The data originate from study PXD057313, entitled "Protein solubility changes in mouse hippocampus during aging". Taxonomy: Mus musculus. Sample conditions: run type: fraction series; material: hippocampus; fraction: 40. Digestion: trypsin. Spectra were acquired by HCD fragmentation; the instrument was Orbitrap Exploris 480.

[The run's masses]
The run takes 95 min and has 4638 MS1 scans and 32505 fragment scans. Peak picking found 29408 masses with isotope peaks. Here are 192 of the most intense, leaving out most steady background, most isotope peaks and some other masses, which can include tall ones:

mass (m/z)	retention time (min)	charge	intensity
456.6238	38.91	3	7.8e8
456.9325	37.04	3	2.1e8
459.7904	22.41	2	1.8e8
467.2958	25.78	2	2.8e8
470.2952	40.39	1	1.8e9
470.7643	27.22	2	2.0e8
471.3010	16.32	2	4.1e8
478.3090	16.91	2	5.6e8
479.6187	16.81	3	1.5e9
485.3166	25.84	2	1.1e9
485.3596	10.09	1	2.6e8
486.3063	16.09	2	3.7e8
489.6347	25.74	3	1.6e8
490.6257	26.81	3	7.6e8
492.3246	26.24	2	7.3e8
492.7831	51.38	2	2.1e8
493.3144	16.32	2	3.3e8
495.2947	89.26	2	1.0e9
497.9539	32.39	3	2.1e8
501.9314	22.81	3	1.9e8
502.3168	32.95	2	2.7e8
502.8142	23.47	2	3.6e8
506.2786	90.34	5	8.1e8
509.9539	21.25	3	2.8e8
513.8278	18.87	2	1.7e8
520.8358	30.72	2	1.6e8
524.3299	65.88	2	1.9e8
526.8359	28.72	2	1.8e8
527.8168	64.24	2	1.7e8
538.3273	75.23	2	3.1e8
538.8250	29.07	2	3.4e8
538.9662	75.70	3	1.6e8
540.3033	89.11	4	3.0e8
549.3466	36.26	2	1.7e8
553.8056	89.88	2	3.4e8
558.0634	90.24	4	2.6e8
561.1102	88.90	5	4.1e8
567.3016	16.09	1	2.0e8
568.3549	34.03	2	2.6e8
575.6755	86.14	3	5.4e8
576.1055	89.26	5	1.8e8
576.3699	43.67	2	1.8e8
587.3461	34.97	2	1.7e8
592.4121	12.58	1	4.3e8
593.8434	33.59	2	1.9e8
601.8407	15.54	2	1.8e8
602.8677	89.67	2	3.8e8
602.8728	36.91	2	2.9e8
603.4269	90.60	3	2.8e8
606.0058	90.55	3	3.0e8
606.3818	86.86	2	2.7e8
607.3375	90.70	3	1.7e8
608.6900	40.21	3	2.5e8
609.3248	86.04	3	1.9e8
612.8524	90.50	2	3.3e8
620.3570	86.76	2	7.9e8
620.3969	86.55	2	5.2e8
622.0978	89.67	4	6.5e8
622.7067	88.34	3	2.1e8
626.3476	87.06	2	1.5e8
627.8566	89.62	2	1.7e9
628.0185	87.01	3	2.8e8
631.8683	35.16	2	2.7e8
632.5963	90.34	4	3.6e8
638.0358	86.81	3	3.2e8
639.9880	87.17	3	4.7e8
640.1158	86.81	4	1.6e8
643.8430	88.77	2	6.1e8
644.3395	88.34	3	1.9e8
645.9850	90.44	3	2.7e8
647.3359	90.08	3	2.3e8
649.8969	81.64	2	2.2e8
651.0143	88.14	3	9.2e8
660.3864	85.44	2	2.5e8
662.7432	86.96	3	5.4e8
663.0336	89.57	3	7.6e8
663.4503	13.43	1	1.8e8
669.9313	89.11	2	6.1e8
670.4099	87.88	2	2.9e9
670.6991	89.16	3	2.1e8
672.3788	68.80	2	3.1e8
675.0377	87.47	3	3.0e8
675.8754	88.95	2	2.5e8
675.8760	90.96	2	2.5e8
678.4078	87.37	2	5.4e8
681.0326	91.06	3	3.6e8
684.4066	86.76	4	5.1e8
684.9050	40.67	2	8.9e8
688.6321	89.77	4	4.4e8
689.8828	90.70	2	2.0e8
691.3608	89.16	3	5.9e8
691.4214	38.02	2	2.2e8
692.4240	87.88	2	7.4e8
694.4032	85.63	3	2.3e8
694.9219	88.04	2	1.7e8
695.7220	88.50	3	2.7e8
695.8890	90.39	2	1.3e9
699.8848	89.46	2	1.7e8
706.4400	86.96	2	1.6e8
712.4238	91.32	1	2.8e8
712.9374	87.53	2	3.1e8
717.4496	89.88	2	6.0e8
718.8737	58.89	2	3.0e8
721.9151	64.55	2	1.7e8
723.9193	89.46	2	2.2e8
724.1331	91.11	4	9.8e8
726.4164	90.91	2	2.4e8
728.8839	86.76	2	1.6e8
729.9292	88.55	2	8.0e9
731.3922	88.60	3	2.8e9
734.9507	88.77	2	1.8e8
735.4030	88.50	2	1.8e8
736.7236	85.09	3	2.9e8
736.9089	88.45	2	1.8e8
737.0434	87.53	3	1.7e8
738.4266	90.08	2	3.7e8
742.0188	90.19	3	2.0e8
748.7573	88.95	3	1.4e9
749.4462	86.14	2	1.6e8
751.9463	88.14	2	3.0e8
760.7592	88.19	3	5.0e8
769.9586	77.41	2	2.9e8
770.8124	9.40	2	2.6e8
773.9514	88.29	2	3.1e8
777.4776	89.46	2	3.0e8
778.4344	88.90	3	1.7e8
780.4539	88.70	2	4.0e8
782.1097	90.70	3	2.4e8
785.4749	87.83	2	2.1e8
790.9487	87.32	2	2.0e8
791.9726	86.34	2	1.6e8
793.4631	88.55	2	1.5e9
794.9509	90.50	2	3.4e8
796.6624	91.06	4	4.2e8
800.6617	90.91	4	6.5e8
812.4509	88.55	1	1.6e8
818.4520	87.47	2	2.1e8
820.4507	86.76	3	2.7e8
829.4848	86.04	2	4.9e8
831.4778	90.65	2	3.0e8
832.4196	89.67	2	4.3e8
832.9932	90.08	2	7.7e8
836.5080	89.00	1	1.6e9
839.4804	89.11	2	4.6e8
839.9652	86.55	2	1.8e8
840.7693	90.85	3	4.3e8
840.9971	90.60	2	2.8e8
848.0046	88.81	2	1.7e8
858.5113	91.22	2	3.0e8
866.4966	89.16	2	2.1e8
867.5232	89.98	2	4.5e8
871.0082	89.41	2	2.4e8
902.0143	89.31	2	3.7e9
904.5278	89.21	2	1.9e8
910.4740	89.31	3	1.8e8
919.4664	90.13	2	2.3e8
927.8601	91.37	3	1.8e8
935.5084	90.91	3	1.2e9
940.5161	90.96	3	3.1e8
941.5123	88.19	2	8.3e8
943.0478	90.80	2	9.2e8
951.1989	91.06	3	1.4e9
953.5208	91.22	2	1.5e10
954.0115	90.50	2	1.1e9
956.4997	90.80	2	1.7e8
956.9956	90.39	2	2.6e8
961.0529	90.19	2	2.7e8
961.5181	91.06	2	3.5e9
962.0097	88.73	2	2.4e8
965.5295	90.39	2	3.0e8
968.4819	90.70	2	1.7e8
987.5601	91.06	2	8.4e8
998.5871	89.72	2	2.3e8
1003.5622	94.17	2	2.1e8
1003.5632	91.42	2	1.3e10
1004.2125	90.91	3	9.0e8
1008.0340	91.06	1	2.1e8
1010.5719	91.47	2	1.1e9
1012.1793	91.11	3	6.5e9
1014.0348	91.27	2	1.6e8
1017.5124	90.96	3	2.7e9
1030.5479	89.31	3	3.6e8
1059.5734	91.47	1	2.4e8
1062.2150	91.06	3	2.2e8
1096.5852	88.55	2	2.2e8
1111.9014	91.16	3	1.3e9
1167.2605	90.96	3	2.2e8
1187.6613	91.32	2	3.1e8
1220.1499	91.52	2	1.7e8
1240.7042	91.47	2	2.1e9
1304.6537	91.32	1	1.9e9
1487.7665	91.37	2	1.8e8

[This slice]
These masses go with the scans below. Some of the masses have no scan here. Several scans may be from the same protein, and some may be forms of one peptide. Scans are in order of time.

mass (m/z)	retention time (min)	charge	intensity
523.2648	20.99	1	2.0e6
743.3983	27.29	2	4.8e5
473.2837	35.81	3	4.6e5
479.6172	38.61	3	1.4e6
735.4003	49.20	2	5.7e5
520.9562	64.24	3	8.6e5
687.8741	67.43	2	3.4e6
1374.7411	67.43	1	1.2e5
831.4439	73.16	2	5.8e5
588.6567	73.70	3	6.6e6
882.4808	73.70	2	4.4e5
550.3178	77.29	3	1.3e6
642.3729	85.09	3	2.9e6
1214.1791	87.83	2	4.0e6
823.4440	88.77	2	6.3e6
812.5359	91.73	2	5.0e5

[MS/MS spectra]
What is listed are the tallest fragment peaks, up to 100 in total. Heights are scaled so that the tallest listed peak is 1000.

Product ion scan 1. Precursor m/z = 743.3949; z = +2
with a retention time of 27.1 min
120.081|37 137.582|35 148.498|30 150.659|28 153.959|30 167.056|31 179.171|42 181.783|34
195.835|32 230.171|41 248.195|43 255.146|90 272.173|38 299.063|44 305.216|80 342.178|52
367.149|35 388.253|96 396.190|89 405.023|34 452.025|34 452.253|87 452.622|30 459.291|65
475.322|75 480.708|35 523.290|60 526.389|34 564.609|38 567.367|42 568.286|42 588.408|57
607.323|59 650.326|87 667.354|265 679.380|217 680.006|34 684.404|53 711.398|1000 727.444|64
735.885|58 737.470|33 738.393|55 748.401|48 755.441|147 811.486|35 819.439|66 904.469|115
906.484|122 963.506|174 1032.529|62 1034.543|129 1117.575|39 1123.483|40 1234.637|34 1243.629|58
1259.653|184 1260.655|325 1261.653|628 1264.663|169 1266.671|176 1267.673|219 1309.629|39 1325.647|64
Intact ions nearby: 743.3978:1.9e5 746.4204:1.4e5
Peaks accounted for: 255.146: y2-NH3; 272.173: y2; 305.216: cleaved tag; 342.178: y3-NH3; 396.190: internal PPGGS; 452.253: b1; 459.291: b2-CH4SO; 523.290: b2; 650.326: y7-NH3; 667.354: y7; 684.404: b5-CH4SO; 711.398: parent-CH4SO 2+; 738.393: y8; 748.401: b5; 755.441: b6-CH4SO; 819.439: b6; 906.484: y10; 963.506: y11; 1034.543: y12
First choice: [TMTpro]-M[Oxidation]AGPAAPPGGSPR - 99%

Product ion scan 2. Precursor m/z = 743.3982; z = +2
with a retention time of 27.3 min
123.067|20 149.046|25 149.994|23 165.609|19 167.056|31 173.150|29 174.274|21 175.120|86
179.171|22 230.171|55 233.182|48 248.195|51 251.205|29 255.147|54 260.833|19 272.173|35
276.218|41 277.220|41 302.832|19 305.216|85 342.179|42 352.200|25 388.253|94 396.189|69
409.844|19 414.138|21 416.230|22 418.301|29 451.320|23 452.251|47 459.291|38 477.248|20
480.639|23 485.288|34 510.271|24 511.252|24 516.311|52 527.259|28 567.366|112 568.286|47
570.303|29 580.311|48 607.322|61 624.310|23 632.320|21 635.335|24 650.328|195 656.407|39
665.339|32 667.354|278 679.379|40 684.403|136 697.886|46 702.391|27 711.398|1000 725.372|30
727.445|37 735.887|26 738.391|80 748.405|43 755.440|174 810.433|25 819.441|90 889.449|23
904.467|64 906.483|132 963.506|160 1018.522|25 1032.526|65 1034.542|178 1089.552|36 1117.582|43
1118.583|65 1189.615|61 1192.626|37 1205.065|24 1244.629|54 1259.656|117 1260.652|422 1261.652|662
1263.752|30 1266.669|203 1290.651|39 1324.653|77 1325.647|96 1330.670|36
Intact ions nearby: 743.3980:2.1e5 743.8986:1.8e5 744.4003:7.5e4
Same precursor as scan 1 and at about the same time. The peaks in common include scan 1's b5, b6, y2, y7, y8, y10, y11 and y12.
Peaks accounted for: 175.120: y1; 255.147: y2-NH3; 272.173: y2; 305.216: cleaved tag; 342.179: y3-NH3; 396.189: internal PPGGS; 416.230: y4; 452.251: b1; 459.291: b2-CH4SO; 516.311: b3-CH4SO; 570.303: y6; 580.311: b3; 650.328: y7-NH3; 667.354: y7; 684.403: b5-CH4SO; 711.398: parent-CH4SO 2+; 738.391: y8; 748.405: b5; 755.440: b6-CH4SO; 819.441: b6; 889.449: y10-NH3; 906.483: y10; 963.506: y11; 1034.542: y12
First choice: [TMTpro]-M[Oxidation]AGPAAPPGGSPR - 99%

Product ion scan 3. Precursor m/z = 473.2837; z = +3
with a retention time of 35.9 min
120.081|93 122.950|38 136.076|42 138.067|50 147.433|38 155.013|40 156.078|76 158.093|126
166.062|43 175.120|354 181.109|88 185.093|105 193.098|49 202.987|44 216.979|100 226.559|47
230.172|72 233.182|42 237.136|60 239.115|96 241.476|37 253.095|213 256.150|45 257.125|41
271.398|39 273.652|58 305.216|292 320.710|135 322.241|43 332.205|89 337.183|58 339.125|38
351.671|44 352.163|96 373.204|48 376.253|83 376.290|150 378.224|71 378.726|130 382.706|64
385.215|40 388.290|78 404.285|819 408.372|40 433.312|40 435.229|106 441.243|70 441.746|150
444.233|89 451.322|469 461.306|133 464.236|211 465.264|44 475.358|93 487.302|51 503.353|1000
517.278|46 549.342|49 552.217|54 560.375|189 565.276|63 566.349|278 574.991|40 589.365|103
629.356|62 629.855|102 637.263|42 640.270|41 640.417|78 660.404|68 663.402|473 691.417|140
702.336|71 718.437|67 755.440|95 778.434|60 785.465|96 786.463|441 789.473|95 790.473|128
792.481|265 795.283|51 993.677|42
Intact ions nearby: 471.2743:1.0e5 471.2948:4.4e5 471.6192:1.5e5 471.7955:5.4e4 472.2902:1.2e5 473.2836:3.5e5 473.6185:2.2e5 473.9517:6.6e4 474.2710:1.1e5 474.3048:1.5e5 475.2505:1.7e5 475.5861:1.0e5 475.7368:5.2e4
Peaks accounted for: 305.216: cleaved tag; 320.710: b3 2+; 332.205: y3 2+; 352.163: internal VHD; 376.290: a1; 378.224: b4 2+; 404.285: b1; 433.312: y1-H2O; 451.322: y1; 475.358: a2; 503.353: b2; 566.349: y2; 640.417: b3; 663.402: y3; 755.440: b4; 778.434: y4
First choice: [TMTpro]-VVHDPDK[TMTpro] - 98%

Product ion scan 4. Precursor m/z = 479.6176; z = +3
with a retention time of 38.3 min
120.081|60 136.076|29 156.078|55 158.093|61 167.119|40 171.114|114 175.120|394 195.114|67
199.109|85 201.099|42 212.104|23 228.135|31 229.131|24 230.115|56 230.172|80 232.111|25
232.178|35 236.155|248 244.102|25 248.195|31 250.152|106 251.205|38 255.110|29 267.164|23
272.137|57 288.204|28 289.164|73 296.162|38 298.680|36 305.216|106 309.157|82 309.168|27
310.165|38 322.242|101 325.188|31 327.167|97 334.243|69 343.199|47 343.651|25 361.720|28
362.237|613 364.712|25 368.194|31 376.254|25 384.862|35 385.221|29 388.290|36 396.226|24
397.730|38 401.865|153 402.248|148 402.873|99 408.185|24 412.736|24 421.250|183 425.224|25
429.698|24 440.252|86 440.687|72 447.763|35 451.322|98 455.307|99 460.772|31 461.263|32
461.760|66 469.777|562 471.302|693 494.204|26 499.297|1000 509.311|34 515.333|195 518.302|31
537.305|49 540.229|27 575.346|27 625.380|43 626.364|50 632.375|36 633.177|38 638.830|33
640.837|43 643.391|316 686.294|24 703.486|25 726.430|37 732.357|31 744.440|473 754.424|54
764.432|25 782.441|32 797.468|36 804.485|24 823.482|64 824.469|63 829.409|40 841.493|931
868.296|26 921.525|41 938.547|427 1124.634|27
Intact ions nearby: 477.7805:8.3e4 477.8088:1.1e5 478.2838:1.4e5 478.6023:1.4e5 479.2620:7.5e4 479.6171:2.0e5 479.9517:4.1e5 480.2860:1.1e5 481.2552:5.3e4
Peaks accounted for: 158.093: y1-NH3; 167.119: internal PP-CO; 171.114: internal PT-CO; 175.120: y1; 195.114: internal PP; 199.109: internal PT; 212.104: internal TQ-H2O; 228.135: internal LN; 230.115: internal TQ; 250.152: b2 2+; 272.137: y2-NH3; 289.164: y2; 296.162: internal PPT; 298.680: b3 2+; 305.216: cleaved tag; 309.157: internal PTQ-H2O; 325.188: internal TQI-H2O; 327.167: internal PTQ; 334.243: a1; 343.199: internal TQI; 362.237: b1; 385.221: y3-NH3; 397.730: b5 2+; 402.248: y3; 412.736: y7-NH3 2+; 421.250: y7 2+; 440.252: internal PTQI; 460.772: y8-H2O 2+; 461.263: y8-NH3 2+; 461.760: b6 2+; 469.777: y8 2+; 471.302: a2; 499.297: b2; 515.333: y4; 518.302: b7 2+; 537.305: internal PPTQI; 626.364: y5-NH3; 643.391: y5; 726.430: y6-H2O; 744.440: y6; 823.482: y7-H2O; 824.469: y7-NH3; 841.493: y7; 921.525: y8-NH3; 938.547: y8
First choice: [TMTpro]-GHPPTQILNR - 99%

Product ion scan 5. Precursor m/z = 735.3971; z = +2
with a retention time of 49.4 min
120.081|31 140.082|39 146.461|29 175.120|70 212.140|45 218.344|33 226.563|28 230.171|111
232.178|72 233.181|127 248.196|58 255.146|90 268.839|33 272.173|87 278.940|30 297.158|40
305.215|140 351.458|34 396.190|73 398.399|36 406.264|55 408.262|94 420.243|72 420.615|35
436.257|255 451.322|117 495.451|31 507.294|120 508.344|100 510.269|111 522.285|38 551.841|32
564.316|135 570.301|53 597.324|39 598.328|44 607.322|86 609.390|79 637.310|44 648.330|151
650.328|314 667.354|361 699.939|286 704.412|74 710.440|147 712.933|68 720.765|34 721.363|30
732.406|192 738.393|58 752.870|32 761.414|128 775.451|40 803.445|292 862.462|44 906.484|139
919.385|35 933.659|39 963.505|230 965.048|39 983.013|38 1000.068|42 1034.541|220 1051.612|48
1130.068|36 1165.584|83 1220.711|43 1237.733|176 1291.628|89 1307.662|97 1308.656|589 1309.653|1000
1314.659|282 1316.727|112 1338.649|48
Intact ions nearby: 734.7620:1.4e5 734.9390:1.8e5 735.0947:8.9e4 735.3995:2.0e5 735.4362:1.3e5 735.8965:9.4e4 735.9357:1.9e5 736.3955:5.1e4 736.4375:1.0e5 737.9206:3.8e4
Compared with scan 1, this peptide measures about 16.00 Da lighter. Shared peaks include that scan's y2, y7, y8, y10, y11 and y12. Shifted by that mass: that scan's b1 to 436.257, b2 to 507.294, b5 to 732.406, b6 to 803.445.
Peaks accounted for: 175.120: y1; 255.146: y2-NH3; 272.173: y2; 297.158: internal AGPA; 305.215: cleaved tag; 396.190: internal PPGGS; 408.262: a1; 436.257: b1; 507.294: b2; 564.316: b3; 570.301: y6; 650.328: y7-NH3; 667.354: y7; 704.412: a5; 721.363: y8-NH3; 732.406: b5; 738.393: y8; 775.451: a6; 803.445: b6; 906.484: y10; 963.505: y11; 1034.541: y12
First choice: [TMTpro]-MAGPAAPPGGSPR - 99%

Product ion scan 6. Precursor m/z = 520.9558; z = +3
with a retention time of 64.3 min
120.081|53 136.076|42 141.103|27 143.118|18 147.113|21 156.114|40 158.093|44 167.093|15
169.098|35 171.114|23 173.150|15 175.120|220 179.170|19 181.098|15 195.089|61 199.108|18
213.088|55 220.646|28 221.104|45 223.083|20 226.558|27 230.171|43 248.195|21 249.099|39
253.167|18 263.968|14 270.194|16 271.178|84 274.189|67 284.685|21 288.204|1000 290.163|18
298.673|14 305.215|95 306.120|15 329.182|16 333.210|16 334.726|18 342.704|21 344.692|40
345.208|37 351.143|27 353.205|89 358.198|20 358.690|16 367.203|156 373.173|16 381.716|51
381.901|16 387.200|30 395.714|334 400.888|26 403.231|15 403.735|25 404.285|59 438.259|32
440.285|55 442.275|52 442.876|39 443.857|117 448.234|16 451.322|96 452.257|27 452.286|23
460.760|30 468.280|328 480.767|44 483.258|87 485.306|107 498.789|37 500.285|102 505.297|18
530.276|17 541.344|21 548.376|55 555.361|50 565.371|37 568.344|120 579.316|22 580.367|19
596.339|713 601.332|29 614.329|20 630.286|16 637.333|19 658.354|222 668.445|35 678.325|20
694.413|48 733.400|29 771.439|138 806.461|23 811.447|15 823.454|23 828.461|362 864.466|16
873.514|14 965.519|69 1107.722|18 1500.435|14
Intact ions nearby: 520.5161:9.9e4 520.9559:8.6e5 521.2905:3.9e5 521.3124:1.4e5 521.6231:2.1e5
Peaks accounted for: 136.076: Imm-Y; 143.118: internal GL-CO; 158.093: y1-NH3; 167.093: internal HG-CO; 171.114: internal GL; 175.120: y1; 181.098: internal TP-H2O; 195.089: internal HG; 199.108: internal TP; 213.088: internal PD; 270.194: y2-H2O; 271.178: y2-NH3; 288.204: y2; 305.215: cleaved tag; 329.182: internal GLGT; 358.198: b3-H2O 2+; 358.690: b3-NH3 2+; 367.203: b3 2+; 387.200: b4-NH3 2+; 395.714: b4 2+; 403.231: y3; 440.285: a1; 452.257: b5 2+; 468.280: b1; 480.767: b6 2+; 500.285: y4; 568.344: a2; 579.316: b2-NH3; 596.339: b2; 601.332: y5; 637.333: b9 2+; 658.354: y6; 733.400: b3; 771.439: y7; 828.461: y8; 965.519: y9
First choice: [TMTpro]-YQHGLGTPDLR - 99%

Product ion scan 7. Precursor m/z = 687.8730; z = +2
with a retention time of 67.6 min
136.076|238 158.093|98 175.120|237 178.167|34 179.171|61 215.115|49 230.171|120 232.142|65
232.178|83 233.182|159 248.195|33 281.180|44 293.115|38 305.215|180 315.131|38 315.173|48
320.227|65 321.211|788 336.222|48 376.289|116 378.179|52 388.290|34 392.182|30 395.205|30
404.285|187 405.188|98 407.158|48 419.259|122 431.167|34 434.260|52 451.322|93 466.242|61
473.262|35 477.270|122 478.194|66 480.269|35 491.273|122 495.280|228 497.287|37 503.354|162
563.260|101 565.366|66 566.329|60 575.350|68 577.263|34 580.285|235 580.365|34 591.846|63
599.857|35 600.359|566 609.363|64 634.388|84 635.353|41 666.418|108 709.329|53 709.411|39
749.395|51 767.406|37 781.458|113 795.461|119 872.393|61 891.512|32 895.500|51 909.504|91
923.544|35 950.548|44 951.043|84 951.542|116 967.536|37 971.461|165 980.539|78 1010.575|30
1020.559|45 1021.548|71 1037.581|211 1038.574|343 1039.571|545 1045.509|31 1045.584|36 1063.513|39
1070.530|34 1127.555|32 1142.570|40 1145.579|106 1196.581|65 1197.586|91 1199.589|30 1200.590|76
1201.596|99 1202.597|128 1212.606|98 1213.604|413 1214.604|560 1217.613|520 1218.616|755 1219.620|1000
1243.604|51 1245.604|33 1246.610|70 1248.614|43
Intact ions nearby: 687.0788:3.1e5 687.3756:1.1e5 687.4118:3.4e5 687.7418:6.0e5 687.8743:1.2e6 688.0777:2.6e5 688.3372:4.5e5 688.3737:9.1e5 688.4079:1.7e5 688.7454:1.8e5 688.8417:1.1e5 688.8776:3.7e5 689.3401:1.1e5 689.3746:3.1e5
Peaks accounted for: 136.076: Imm-Y; 158.093: y1-NH3; 175.120: y1; 215.115: y2-NH3; 232.142: y2; 305.215: cleaved tag; 376.289: a1; 378.179: y3-NH3; 395.205: y3; 404.285: b1; 466.242: y4; 503.354: b2; 563.260: y5-NH3; 580.285: y5; 666.418: b3; 709.329: y6; 795.461: b4; 872.393: y7; 909.504: b5; 971.461: y8; 980.539: b6
First choice: [TMTpro]-VVYENAYGR - 99%

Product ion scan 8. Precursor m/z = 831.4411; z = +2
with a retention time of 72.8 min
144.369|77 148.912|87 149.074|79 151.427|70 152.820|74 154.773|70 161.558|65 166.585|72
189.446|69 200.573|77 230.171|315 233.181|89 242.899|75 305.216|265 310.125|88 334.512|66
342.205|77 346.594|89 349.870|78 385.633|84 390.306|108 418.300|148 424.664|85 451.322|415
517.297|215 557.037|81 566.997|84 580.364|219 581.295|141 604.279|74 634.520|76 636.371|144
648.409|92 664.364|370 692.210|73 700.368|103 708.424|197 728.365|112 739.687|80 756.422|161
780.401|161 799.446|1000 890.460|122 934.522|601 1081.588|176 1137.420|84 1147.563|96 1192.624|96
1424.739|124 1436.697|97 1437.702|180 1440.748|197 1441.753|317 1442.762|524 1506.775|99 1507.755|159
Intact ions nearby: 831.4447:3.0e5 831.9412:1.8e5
Peaks accounted for: 305.216: cleaved tag; 451.322: y1; 517.297: b2-CH4SO; 580.364: y2; 581.295: b2; 664.364: b3-CH4SO; 700.368: a3; 708.424: y3; 728.365: b3; 799.446: parent-CH4SO 2+; 890.460: b5-CH4SO; 934.522: y5; 1081.588: y6; 1147.563: b7-CH4SO; 1192.624: y7-H2O
First choice: [TMTpro]-M[Oxidation]EFPEQEK[TMTpro] - 98%

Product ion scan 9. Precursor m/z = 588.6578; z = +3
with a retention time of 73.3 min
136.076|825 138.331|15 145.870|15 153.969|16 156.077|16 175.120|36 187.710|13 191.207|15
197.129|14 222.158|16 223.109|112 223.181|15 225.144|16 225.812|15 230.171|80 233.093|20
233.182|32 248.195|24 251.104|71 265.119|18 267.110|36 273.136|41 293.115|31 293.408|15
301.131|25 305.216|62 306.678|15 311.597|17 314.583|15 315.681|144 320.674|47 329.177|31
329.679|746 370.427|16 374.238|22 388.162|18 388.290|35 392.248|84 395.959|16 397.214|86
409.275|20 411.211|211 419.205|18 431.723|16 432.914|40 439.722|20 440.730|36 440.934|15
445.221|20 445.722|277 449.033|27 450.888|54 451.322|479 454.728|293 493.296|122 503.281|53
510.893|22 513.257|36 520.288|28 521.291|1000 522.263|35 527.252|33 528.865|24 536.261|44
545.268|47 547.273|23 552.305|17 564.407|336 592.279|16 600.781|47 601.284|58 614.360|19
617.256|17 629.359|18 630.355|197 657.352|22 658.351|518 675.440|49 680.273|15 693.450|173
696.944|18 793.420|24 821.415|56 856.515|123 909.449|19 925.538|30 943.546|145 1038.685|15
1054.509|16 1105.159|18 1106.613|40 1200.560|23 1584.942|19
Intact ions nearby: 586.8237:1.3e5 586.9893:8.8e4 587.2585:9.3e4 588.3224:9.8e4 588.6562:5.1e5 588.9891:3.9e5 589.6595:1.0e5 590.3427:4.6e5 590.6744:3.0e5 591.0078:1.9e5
Peaks accounted for: 136.076: Imm-Y; 223.109: internal YS-CO; 233.093: internal YS-H2O; 251.104: internal YS; 265.119: internal YE-CO; 267.110: internal EH; 273.136: internal HY-CO; 293.115: internal YE; 301.131: internal HY; 305.216: cleaved tag; 320.674: b3-H2O 2+; 329.679: b3 2+; 388.162: internal HYS; 392.248: b1; 411.211: b4 2+; 445.722: b5-H2O 2+; 451.322: y1; 454.728: b5 2+; 493.296: a2; 503.281: b2-H2O; 521.291: b2; 527.252: b6-H2O 2+; 536.261: b6 2+; 564.407: y2; 600.781: b7 2+; 601.284: b7 2+ 13C; 630.355: a3; 658.351: b3; 675.440: y3-H2O; 693.450: y3; 793.420: a4; 821.415: b4; 856.515: y4; 925.538: y5-H2O; 943.546: y5; 1106.613: y6; 1200.560: b7
First choice: [TMTpro]-SEHYSYELK[TMTpro] - 99%

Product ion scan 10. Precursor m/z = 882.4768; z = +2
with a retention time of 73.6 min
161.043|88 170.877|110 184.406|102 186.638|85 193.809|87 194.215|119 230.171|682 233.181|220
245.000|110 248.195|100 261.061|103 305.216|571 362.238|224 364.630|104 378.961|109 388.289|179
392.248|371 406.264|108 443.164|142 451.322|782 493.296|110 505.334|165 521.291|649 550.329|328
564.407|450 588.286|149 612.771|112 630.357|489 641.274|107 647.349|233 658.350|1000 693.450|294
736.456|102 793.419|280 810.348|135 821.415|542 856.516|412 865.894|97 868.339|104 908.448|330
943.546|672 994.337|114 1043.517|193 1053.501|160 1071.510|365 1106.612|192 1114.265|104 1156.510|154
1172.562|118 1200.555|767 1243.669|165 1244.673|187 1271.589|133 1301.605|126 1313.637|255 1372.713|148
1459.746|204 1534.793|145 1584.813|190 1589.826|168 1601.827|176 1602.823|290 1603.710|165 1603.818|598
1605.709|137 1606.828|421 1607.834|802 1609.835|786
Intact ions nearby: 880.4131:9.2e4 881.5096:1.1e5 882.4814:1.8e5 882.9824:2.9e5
Same neutral mass as scan 9, in a different charge state and at about the same time. Recurring here: that scan's b4, b7, y1, y2, y3, y4, y5 and y6.
Peaks accounted for: 305.216: cleaved tag; 392.248: b1; 451.322: y1; 493.296: a2; 521.291: b2; 564.407: y2; 630.357: a3; 658.350: b3; 693.450: y3; 793.419: a4; 821.415: b4; 856.516: y4; 908.448: b5; 943.546: y5; 1043.517: a6; 1053.501: b6-H2O; 1071.510: b6; 1106.612: y6; 1172.562: a7; 1200.555: b7; 1243.669: y7; 1244.673: y7 13C; 1313.637: b8; 1372.713: y8
First choice: [TMTpro]-SEHYSYELK[TMTpro] - 90%

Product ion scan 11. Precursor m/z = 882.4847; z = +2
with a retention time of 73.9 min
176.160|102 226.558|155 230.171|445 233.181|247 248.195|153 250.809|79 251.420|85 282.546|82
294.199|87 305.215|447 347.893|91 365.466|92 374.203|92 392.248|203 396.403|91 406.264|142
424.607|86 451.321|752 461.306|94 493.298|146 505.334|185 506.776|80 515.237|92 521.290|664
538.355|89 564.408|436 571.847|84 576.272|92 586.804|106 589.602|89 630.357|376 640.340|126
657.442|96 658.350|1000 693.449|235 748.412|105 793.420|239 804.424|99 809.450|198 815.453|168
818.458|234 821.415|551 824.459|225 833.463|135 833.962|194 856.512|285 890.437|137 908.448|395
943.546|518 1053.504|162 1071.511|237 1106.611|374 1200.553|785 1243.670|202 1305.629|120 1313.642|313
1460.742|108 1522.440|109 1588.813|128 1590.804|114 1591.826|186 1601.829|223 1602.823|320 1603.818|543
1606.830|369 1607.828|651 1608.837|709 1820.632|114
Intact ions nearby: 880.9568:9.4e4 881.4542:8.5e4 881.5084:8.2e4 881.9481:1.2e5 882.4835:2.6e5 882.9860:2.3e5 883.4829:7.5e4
Same neutral mass as scan 9, at another charge. The peaks in common include that scan's b4, b7, y1, y2, y3, y4, y5 and y6.
Peaks accounted for: 305.215: cleaved tag; 392.248: b1; 451.321: y1; 493.298: a2; 521.290: b2; 564.408: y2; 630.357: a3; 640.340: b3-H2O; 658.350: b3; 693.449: y3; 793.420: a4; 821.415: b4; 856.512: y4; 890.437: b5-H2O; 908.448: b5; 943.546: y5; 1053.504: b6-H2O; 1071.511: b6; 1106.611: y6; 1200.553: b7; 1243.670: y7; 1313.642: b8
First choice: [TMTpro]-SEHYSYELK[TMTpro] - 99%

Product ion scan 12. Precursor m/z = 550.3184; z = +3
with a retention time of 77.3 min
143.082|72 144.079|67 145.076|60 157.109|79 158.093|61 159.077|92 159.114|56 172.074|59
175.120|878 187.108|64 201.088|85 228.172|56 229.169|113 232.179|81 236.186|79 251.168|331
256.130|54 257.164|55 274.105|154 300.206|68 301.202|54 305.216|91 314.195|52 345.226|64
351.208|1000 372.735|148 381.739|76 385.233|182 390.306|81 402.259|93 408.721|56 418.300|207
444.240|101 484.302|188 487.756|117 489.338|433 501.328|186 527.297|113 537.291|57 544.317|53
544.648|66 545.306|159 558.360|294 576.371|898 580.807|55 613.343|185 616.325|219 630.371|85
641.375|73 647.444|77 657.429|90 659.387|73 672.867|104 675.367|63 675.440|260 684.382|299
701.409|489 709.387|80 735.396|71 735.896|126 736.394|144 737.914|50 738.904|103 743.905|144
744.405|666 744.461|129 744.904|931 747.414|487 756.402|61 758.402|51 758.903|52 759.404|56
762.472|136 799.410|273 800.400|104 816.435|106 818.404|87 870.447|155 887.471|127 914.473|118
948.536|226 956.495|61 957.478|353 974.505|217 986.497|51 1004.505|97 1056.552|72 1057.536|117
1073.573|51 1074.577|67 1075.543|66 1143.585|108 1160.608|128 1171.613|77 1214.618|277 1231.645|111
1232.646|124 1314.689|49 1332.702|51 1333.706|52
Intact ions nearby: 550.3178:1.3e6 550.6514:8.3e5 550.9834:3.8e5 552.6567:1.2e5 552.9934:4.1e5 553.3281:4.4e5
Peaks accounted for: 157.109: y1-H2O; 158.093: y1-NH3; 159.077: internal AS; 159.114: internal SV-CO; 175.120: y1; 187.108: internal SV; 201.088: internal AE; 251.168: y4 2+; 274.105: internal SAD; 305.216: cleaved tag; 314.195: y2-NH3; 351.208: y6 2+; 385.233: y3-NH3; 390.306: a1; 402.259: y3; 408.721: y7 2+; 418.300: b1; 444.240: y8 2+; 484.302: y4-NH3; 487.756: y9 2+; 489.338: b2; 501.328: y4; 537.291: y10 2+; 544.317: parent-H2O 3+; 544.648: parent-H2O 3+ 13C; 558.360: b3-H2O; 576.371: b3; 580.807: y11 2+; 613.343: y5-NH3; 616.325: y12 2+; 630.371: y5; 647.444: a4; 657.429: b4-H2O; 675.440: b4; 684.382: y6-NH3; 701.409: y6; 737.914: b12 2+; 744.461: b5-H2O; 762.472: b5; 799.410: y7-NH3; 816.435: y7; 870.447: y8-NH3; 887.471: y8; 948.536: b7; 956.495: y9-H2O; 957.478: y9-NH3; 974.505: y9; 1056.552: y10-NH3; 1073.573: y10; 1074.577: y10 13C; 1143.585: y11-NH3; 1160.608: y11; 1214.618: y12-NH3; 1231.645: y12; 1232.646: y12 13C
First choice: [TMTpro]-LASVSADAEVARR - 99%

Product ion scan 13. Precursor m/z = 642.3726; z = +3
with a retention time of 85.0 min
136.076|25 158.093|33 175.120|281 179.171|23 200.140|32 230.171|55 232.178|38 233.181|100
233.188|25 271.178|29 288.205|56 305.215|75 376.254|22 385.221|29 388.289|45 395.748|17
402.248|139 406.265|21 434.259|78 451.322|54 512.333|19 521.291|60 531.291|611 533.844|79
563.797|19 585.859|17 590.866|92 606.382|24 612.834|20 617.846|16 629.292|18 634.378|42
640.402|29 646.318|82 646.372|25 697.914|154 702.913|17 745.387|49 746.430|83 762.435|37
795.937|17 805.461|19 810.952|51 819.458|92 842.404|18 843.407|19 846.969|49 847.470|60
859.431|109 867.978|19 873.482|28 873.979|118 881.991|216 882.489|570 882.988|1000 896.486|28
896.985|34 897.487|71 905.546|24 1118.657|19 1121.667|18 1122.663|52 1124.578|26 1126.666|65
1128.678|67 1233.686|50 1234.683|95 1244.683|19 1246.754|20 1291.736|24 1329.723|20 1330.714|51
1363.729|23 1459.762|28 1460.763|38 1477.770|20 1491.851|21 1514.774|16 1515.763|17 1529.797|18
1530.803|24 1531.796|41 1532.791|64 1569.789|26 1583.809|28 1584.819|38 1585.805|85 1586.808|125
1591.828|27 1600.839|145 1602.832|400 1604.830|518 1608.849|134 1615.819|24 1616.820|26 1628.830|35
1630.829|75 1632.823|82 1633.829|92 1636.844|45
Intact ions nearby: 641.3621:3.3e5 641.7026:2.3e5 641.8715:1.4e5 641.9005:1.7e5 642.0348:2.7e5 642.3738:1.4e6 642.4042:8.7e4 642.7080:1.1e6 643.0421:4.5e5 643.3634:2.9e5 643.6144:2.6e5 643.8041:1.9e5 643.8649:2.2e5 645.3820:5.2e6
Peaks accounted for: 158.093: y1-NH3; 175.120: y1; 271.178: y2-NH3; 288.205: y2; 305.215: cleaved tag; 385.221: y3-NH3; 402.248: y3; 406.265: a1; 434.259: b1; 521.291: b2; 531.291: y4; 533.844: b4 2+; 590.866: b5 2+; 606.382: a3; 629.292: y5-NH3; 634.378: b3; 640.402: b6 2+; 646.318: y5; 646.372: y8 2+; 697.914: b7 2+; 702.913: y9 2+; 745.387: y6; 746.430: y10 2+; 762.435: b8 2+; 819.458: b9 2+; 842.404: y7-NH3; 843.407: y7-NH3 13C; 859.431: y7; 1291.736: y8; 1491.851: y10
First choice: [TMTpro]-ESLK[TMTpro]NVDENIR - 99%

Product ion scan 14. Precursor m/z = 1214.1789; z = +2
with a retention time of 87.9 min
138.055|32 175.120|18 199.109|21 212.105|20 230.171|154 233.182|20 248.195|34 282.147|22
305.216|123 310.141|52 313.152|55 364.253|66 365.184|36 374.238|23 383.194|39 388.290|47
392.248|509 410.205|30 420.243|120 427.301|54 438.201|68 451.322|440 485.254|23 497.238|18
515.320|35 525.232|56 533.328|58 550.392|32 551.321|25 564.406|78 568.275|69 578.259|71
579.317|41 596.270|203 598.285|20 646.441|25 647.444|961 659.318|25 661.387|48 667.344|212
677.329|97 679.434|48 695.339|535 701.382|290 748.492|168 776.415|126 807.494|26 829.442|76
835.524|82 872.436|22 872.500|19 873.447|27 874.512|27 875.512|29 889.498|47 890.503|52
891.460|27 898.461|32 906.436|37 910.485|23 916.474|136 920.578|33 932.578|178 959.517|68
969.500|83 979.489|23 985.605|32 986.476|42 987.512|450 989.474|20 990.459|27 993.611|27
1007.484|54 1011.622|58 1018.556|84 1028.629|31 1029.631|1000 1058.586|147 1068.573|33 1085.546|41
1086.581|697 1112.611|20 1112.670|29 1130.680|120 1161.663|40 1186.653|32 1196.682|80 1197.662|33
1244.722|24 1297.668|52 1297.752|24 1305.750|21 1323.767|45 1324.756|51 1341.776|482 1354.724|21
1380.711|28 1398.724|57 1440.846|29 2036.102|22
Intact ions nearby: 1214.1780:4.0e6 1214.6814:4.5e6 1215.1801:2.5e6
Peaks accounted for: 199.109: internal TP; 212.105: internal PN; 282.147: internal PPS; 305.216: cleaved tag; 310.141: internal PPD; 313.152: internal PNT; 364.253: a1; 383.194: internal TPPS; 392.248: b1; 410.205: internal PNTP; 438.201: internal PPDQ; 451.322: y1; 525.232: internal PPDQS; 550.392: y2; 579.317: internal PPSTPV; 596.270: internal PPDQSA; 598.285: internal PDQSAV; 647.444: y3; 701.382: b4; 748.492: y4; 829.442: b5; 835.524: y5; 898.461: b6-H2O; 916.474: b6; 932.578: y6; 959.517: a7; 969.500: b7-H2O; 987.512: b7; 1011.622: y7-H2O; 1018.556: y17 2+; 1029.631: y7; 1058.586: a8; 1068.573: b8-H2O; 1086.581: b8; 1112.670: y8-H2O; 1130.680: y8; 1244.722: y9; 1297.668: b10; 1323.767: y10-H2O; 1324.756: y10-NH3; 1341.776: y10; 1380.711: b11-H2O; 1398.724: b11; 1440.846: y11; 2036.102: y17
First choice: [TMTpro]-SPPDQSAVPNTPPSTPVK[TMTpro] - 99%

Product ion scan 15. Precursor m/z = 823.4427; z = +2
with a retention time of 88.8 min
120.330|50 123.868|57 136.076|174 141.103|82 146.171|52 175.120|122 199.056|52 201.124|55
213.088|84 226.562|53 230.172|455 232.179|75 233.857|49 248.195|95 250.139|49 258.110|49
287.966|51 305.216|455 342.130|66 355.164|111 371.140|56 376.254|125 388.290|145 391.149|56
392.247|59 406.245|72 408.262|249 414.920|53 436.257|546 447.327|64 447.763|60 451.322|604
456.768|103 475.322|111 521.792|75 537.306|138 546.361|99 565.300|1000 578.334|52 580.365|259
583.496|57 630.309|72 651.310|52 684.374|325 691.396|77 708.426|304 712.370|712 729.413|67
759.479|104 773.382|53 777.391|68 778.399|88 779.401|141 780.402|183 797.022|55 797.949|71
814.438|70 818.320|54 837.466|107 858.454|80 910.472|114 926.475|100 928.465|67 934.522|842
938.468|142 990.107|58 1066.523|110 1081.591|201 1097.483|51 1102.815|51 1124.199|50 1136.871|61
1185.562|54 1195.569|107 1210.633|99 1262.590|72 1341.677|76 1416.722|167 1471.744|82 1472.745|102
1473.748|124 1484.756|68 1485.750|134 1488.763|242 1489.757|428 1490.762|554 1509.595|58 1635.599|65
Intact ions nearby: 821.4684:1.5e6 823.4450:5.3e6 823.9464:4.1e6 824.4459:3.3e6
Against scan 8, the neutral mass is about 16.00 Da lighter. The peaks in common include that scan's y1, y2, y3, y5 and y6. Moved by the same mass: that scan's b2 to 565.300, b3 to 712.370.
Peaks accounted for: 258.110: internal EQ; 305.216: cleaved tag; 355.164: internal PEQ; 408.262: a1; 436.257: b1; 451.322: y1; 537.306: a2; 565.300: b2; 580.365: y2; 684.374: a3; 691.396: y3-NH3; 708.426: y3; 712.370: b3; 814.438: parent-H2O 2+; 837.466: y4; 910.472: a5; 934.522: y5; 938.468: b5; 1066.523: b6; 1081.591: y6; 1195.569: b7; 1210.633: y7
First choice: [TMTpro]-MEFPEQEK[TMTpro] - 99%

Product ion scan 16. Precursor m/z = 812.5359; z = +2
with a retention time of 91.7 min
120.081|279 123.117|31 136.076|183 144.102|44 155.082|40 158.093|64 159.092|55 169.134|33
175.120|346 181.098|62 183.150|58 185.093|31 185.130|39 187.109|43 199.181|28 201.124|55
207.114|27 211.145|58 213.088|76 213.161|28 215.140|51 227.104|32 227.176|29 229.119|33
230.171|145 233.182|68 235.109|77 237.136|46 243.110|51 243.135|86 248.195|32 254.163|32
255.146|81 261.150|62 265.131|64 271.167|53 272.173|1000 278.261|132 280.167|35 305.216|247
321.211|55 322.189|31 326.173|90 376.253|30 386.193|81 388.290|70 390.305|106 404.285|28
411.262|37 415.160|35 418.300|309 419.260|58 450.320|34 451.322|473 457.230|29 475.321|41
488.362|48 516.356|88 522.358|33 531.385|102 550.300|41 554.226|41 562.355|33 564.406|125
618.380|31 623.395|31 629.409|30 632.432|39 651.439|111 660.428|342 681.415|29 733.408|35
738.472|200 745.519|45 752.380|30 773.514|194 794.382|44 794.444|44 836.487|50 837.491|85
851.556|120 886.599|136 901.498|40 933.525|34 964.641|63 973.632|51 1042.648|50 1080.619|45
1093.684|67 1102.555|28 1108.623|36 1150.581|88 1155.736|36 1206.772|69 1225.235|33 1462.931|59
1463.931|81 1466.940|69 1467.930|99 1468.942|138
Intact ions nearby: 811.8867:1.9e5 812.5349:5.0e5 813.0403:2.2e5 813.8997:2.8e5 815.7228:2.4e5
Peaks accounted for: 305.216: cleaved tag; 390.305: a1; 418.300: b1; 451.322: y1; 531.385: b2; 564.406: y2; 632.432: a3; 651.439: y3; 660.428: b3; 738.472: y4; 745.519: a4; 773.514: b4; 851.556: y5; 886.599: b5; 964.641: y6; 973.632: b6; 1042.648: b7-H2O; 1093.684: y7; 1155.736: b8-H2O; 1206.772: y8
First choice: [TMTpro]-ILEIISSLK[TMTpro] - 99%

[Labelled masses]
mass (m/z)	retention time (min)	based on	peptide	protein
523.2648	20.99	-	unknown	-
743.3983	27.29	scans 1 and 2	[TMTpro]-M[Oxidation]AGPAAPPGGSPR	Cacna1a
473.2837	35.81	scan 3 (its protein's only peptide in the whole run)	[TMTpro]-VVHDPDK[TMTpro]	Gtf3a (or a close relative) (rests on one peptide)
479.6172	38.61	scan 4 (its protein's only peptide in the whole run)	[TMTpro]-GHPPTQILNR	Otud4 (rests on one peptide)
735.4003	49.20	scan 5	[TMTpro]-MAGPAAPPGGSPR	Cacna1a
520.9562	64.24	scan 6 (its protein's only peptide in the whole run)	[TMTpro]-YQHGLGTPDLR	Uvrag (rests on one peptide)
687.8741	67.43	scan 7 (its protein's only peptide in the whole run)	[TMTpro]-VVYENAYGR	Txnrd1 (rests on one peptide)
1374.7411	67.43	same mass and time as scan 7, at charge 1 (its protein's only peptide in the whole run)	[TMTpro]-VVYENAYGR	Txnrd1 (rests on one peptide)
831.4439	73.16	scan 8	[TMTpro]-M[Oxidation]EFPEQEK[TMTpro]	Map2
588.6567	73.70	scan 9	[TMTpro]-SEHYSYELK[TMTpro]	Hexb
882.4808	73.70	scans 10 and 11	[TMTpro]-SEHYSYELK[TMTpro]	Hexb
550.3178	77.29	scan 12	[TMTpro]-LASVSADAEVARR	Map2
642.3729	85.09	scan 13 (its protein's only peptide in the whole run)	[TMTpro]-ESLK[TMTpro]NVDENIR	Pnn (rests on one peptide)
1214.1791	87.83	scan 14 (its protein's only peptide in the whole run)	[TMTpro]-SPPDQSAVPNTPPSTPVK[TMTpro]	Add1 (rests on one peptide)
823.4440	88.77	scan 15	[TMTpro]-MEFPEQEK[TMTpro]	Map2
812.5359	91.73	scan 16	[TMTpro]-ILEIISSLK[TMTpro]	Hexb

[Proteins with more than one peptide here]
- Scans 8, 12 and 15: 2 peptides of Microtubule-associated protein 2 (Map2, P20357). These scans cover residues 159-166 and 821-833 of its 1828 residues.
- Scans 9, 10, 11 and 16: 2 peptides of Beta-hexosaminidase subunit beta (Hexb, P20060). These scans cover residues 370-378 and 405-413 of its 536 residues.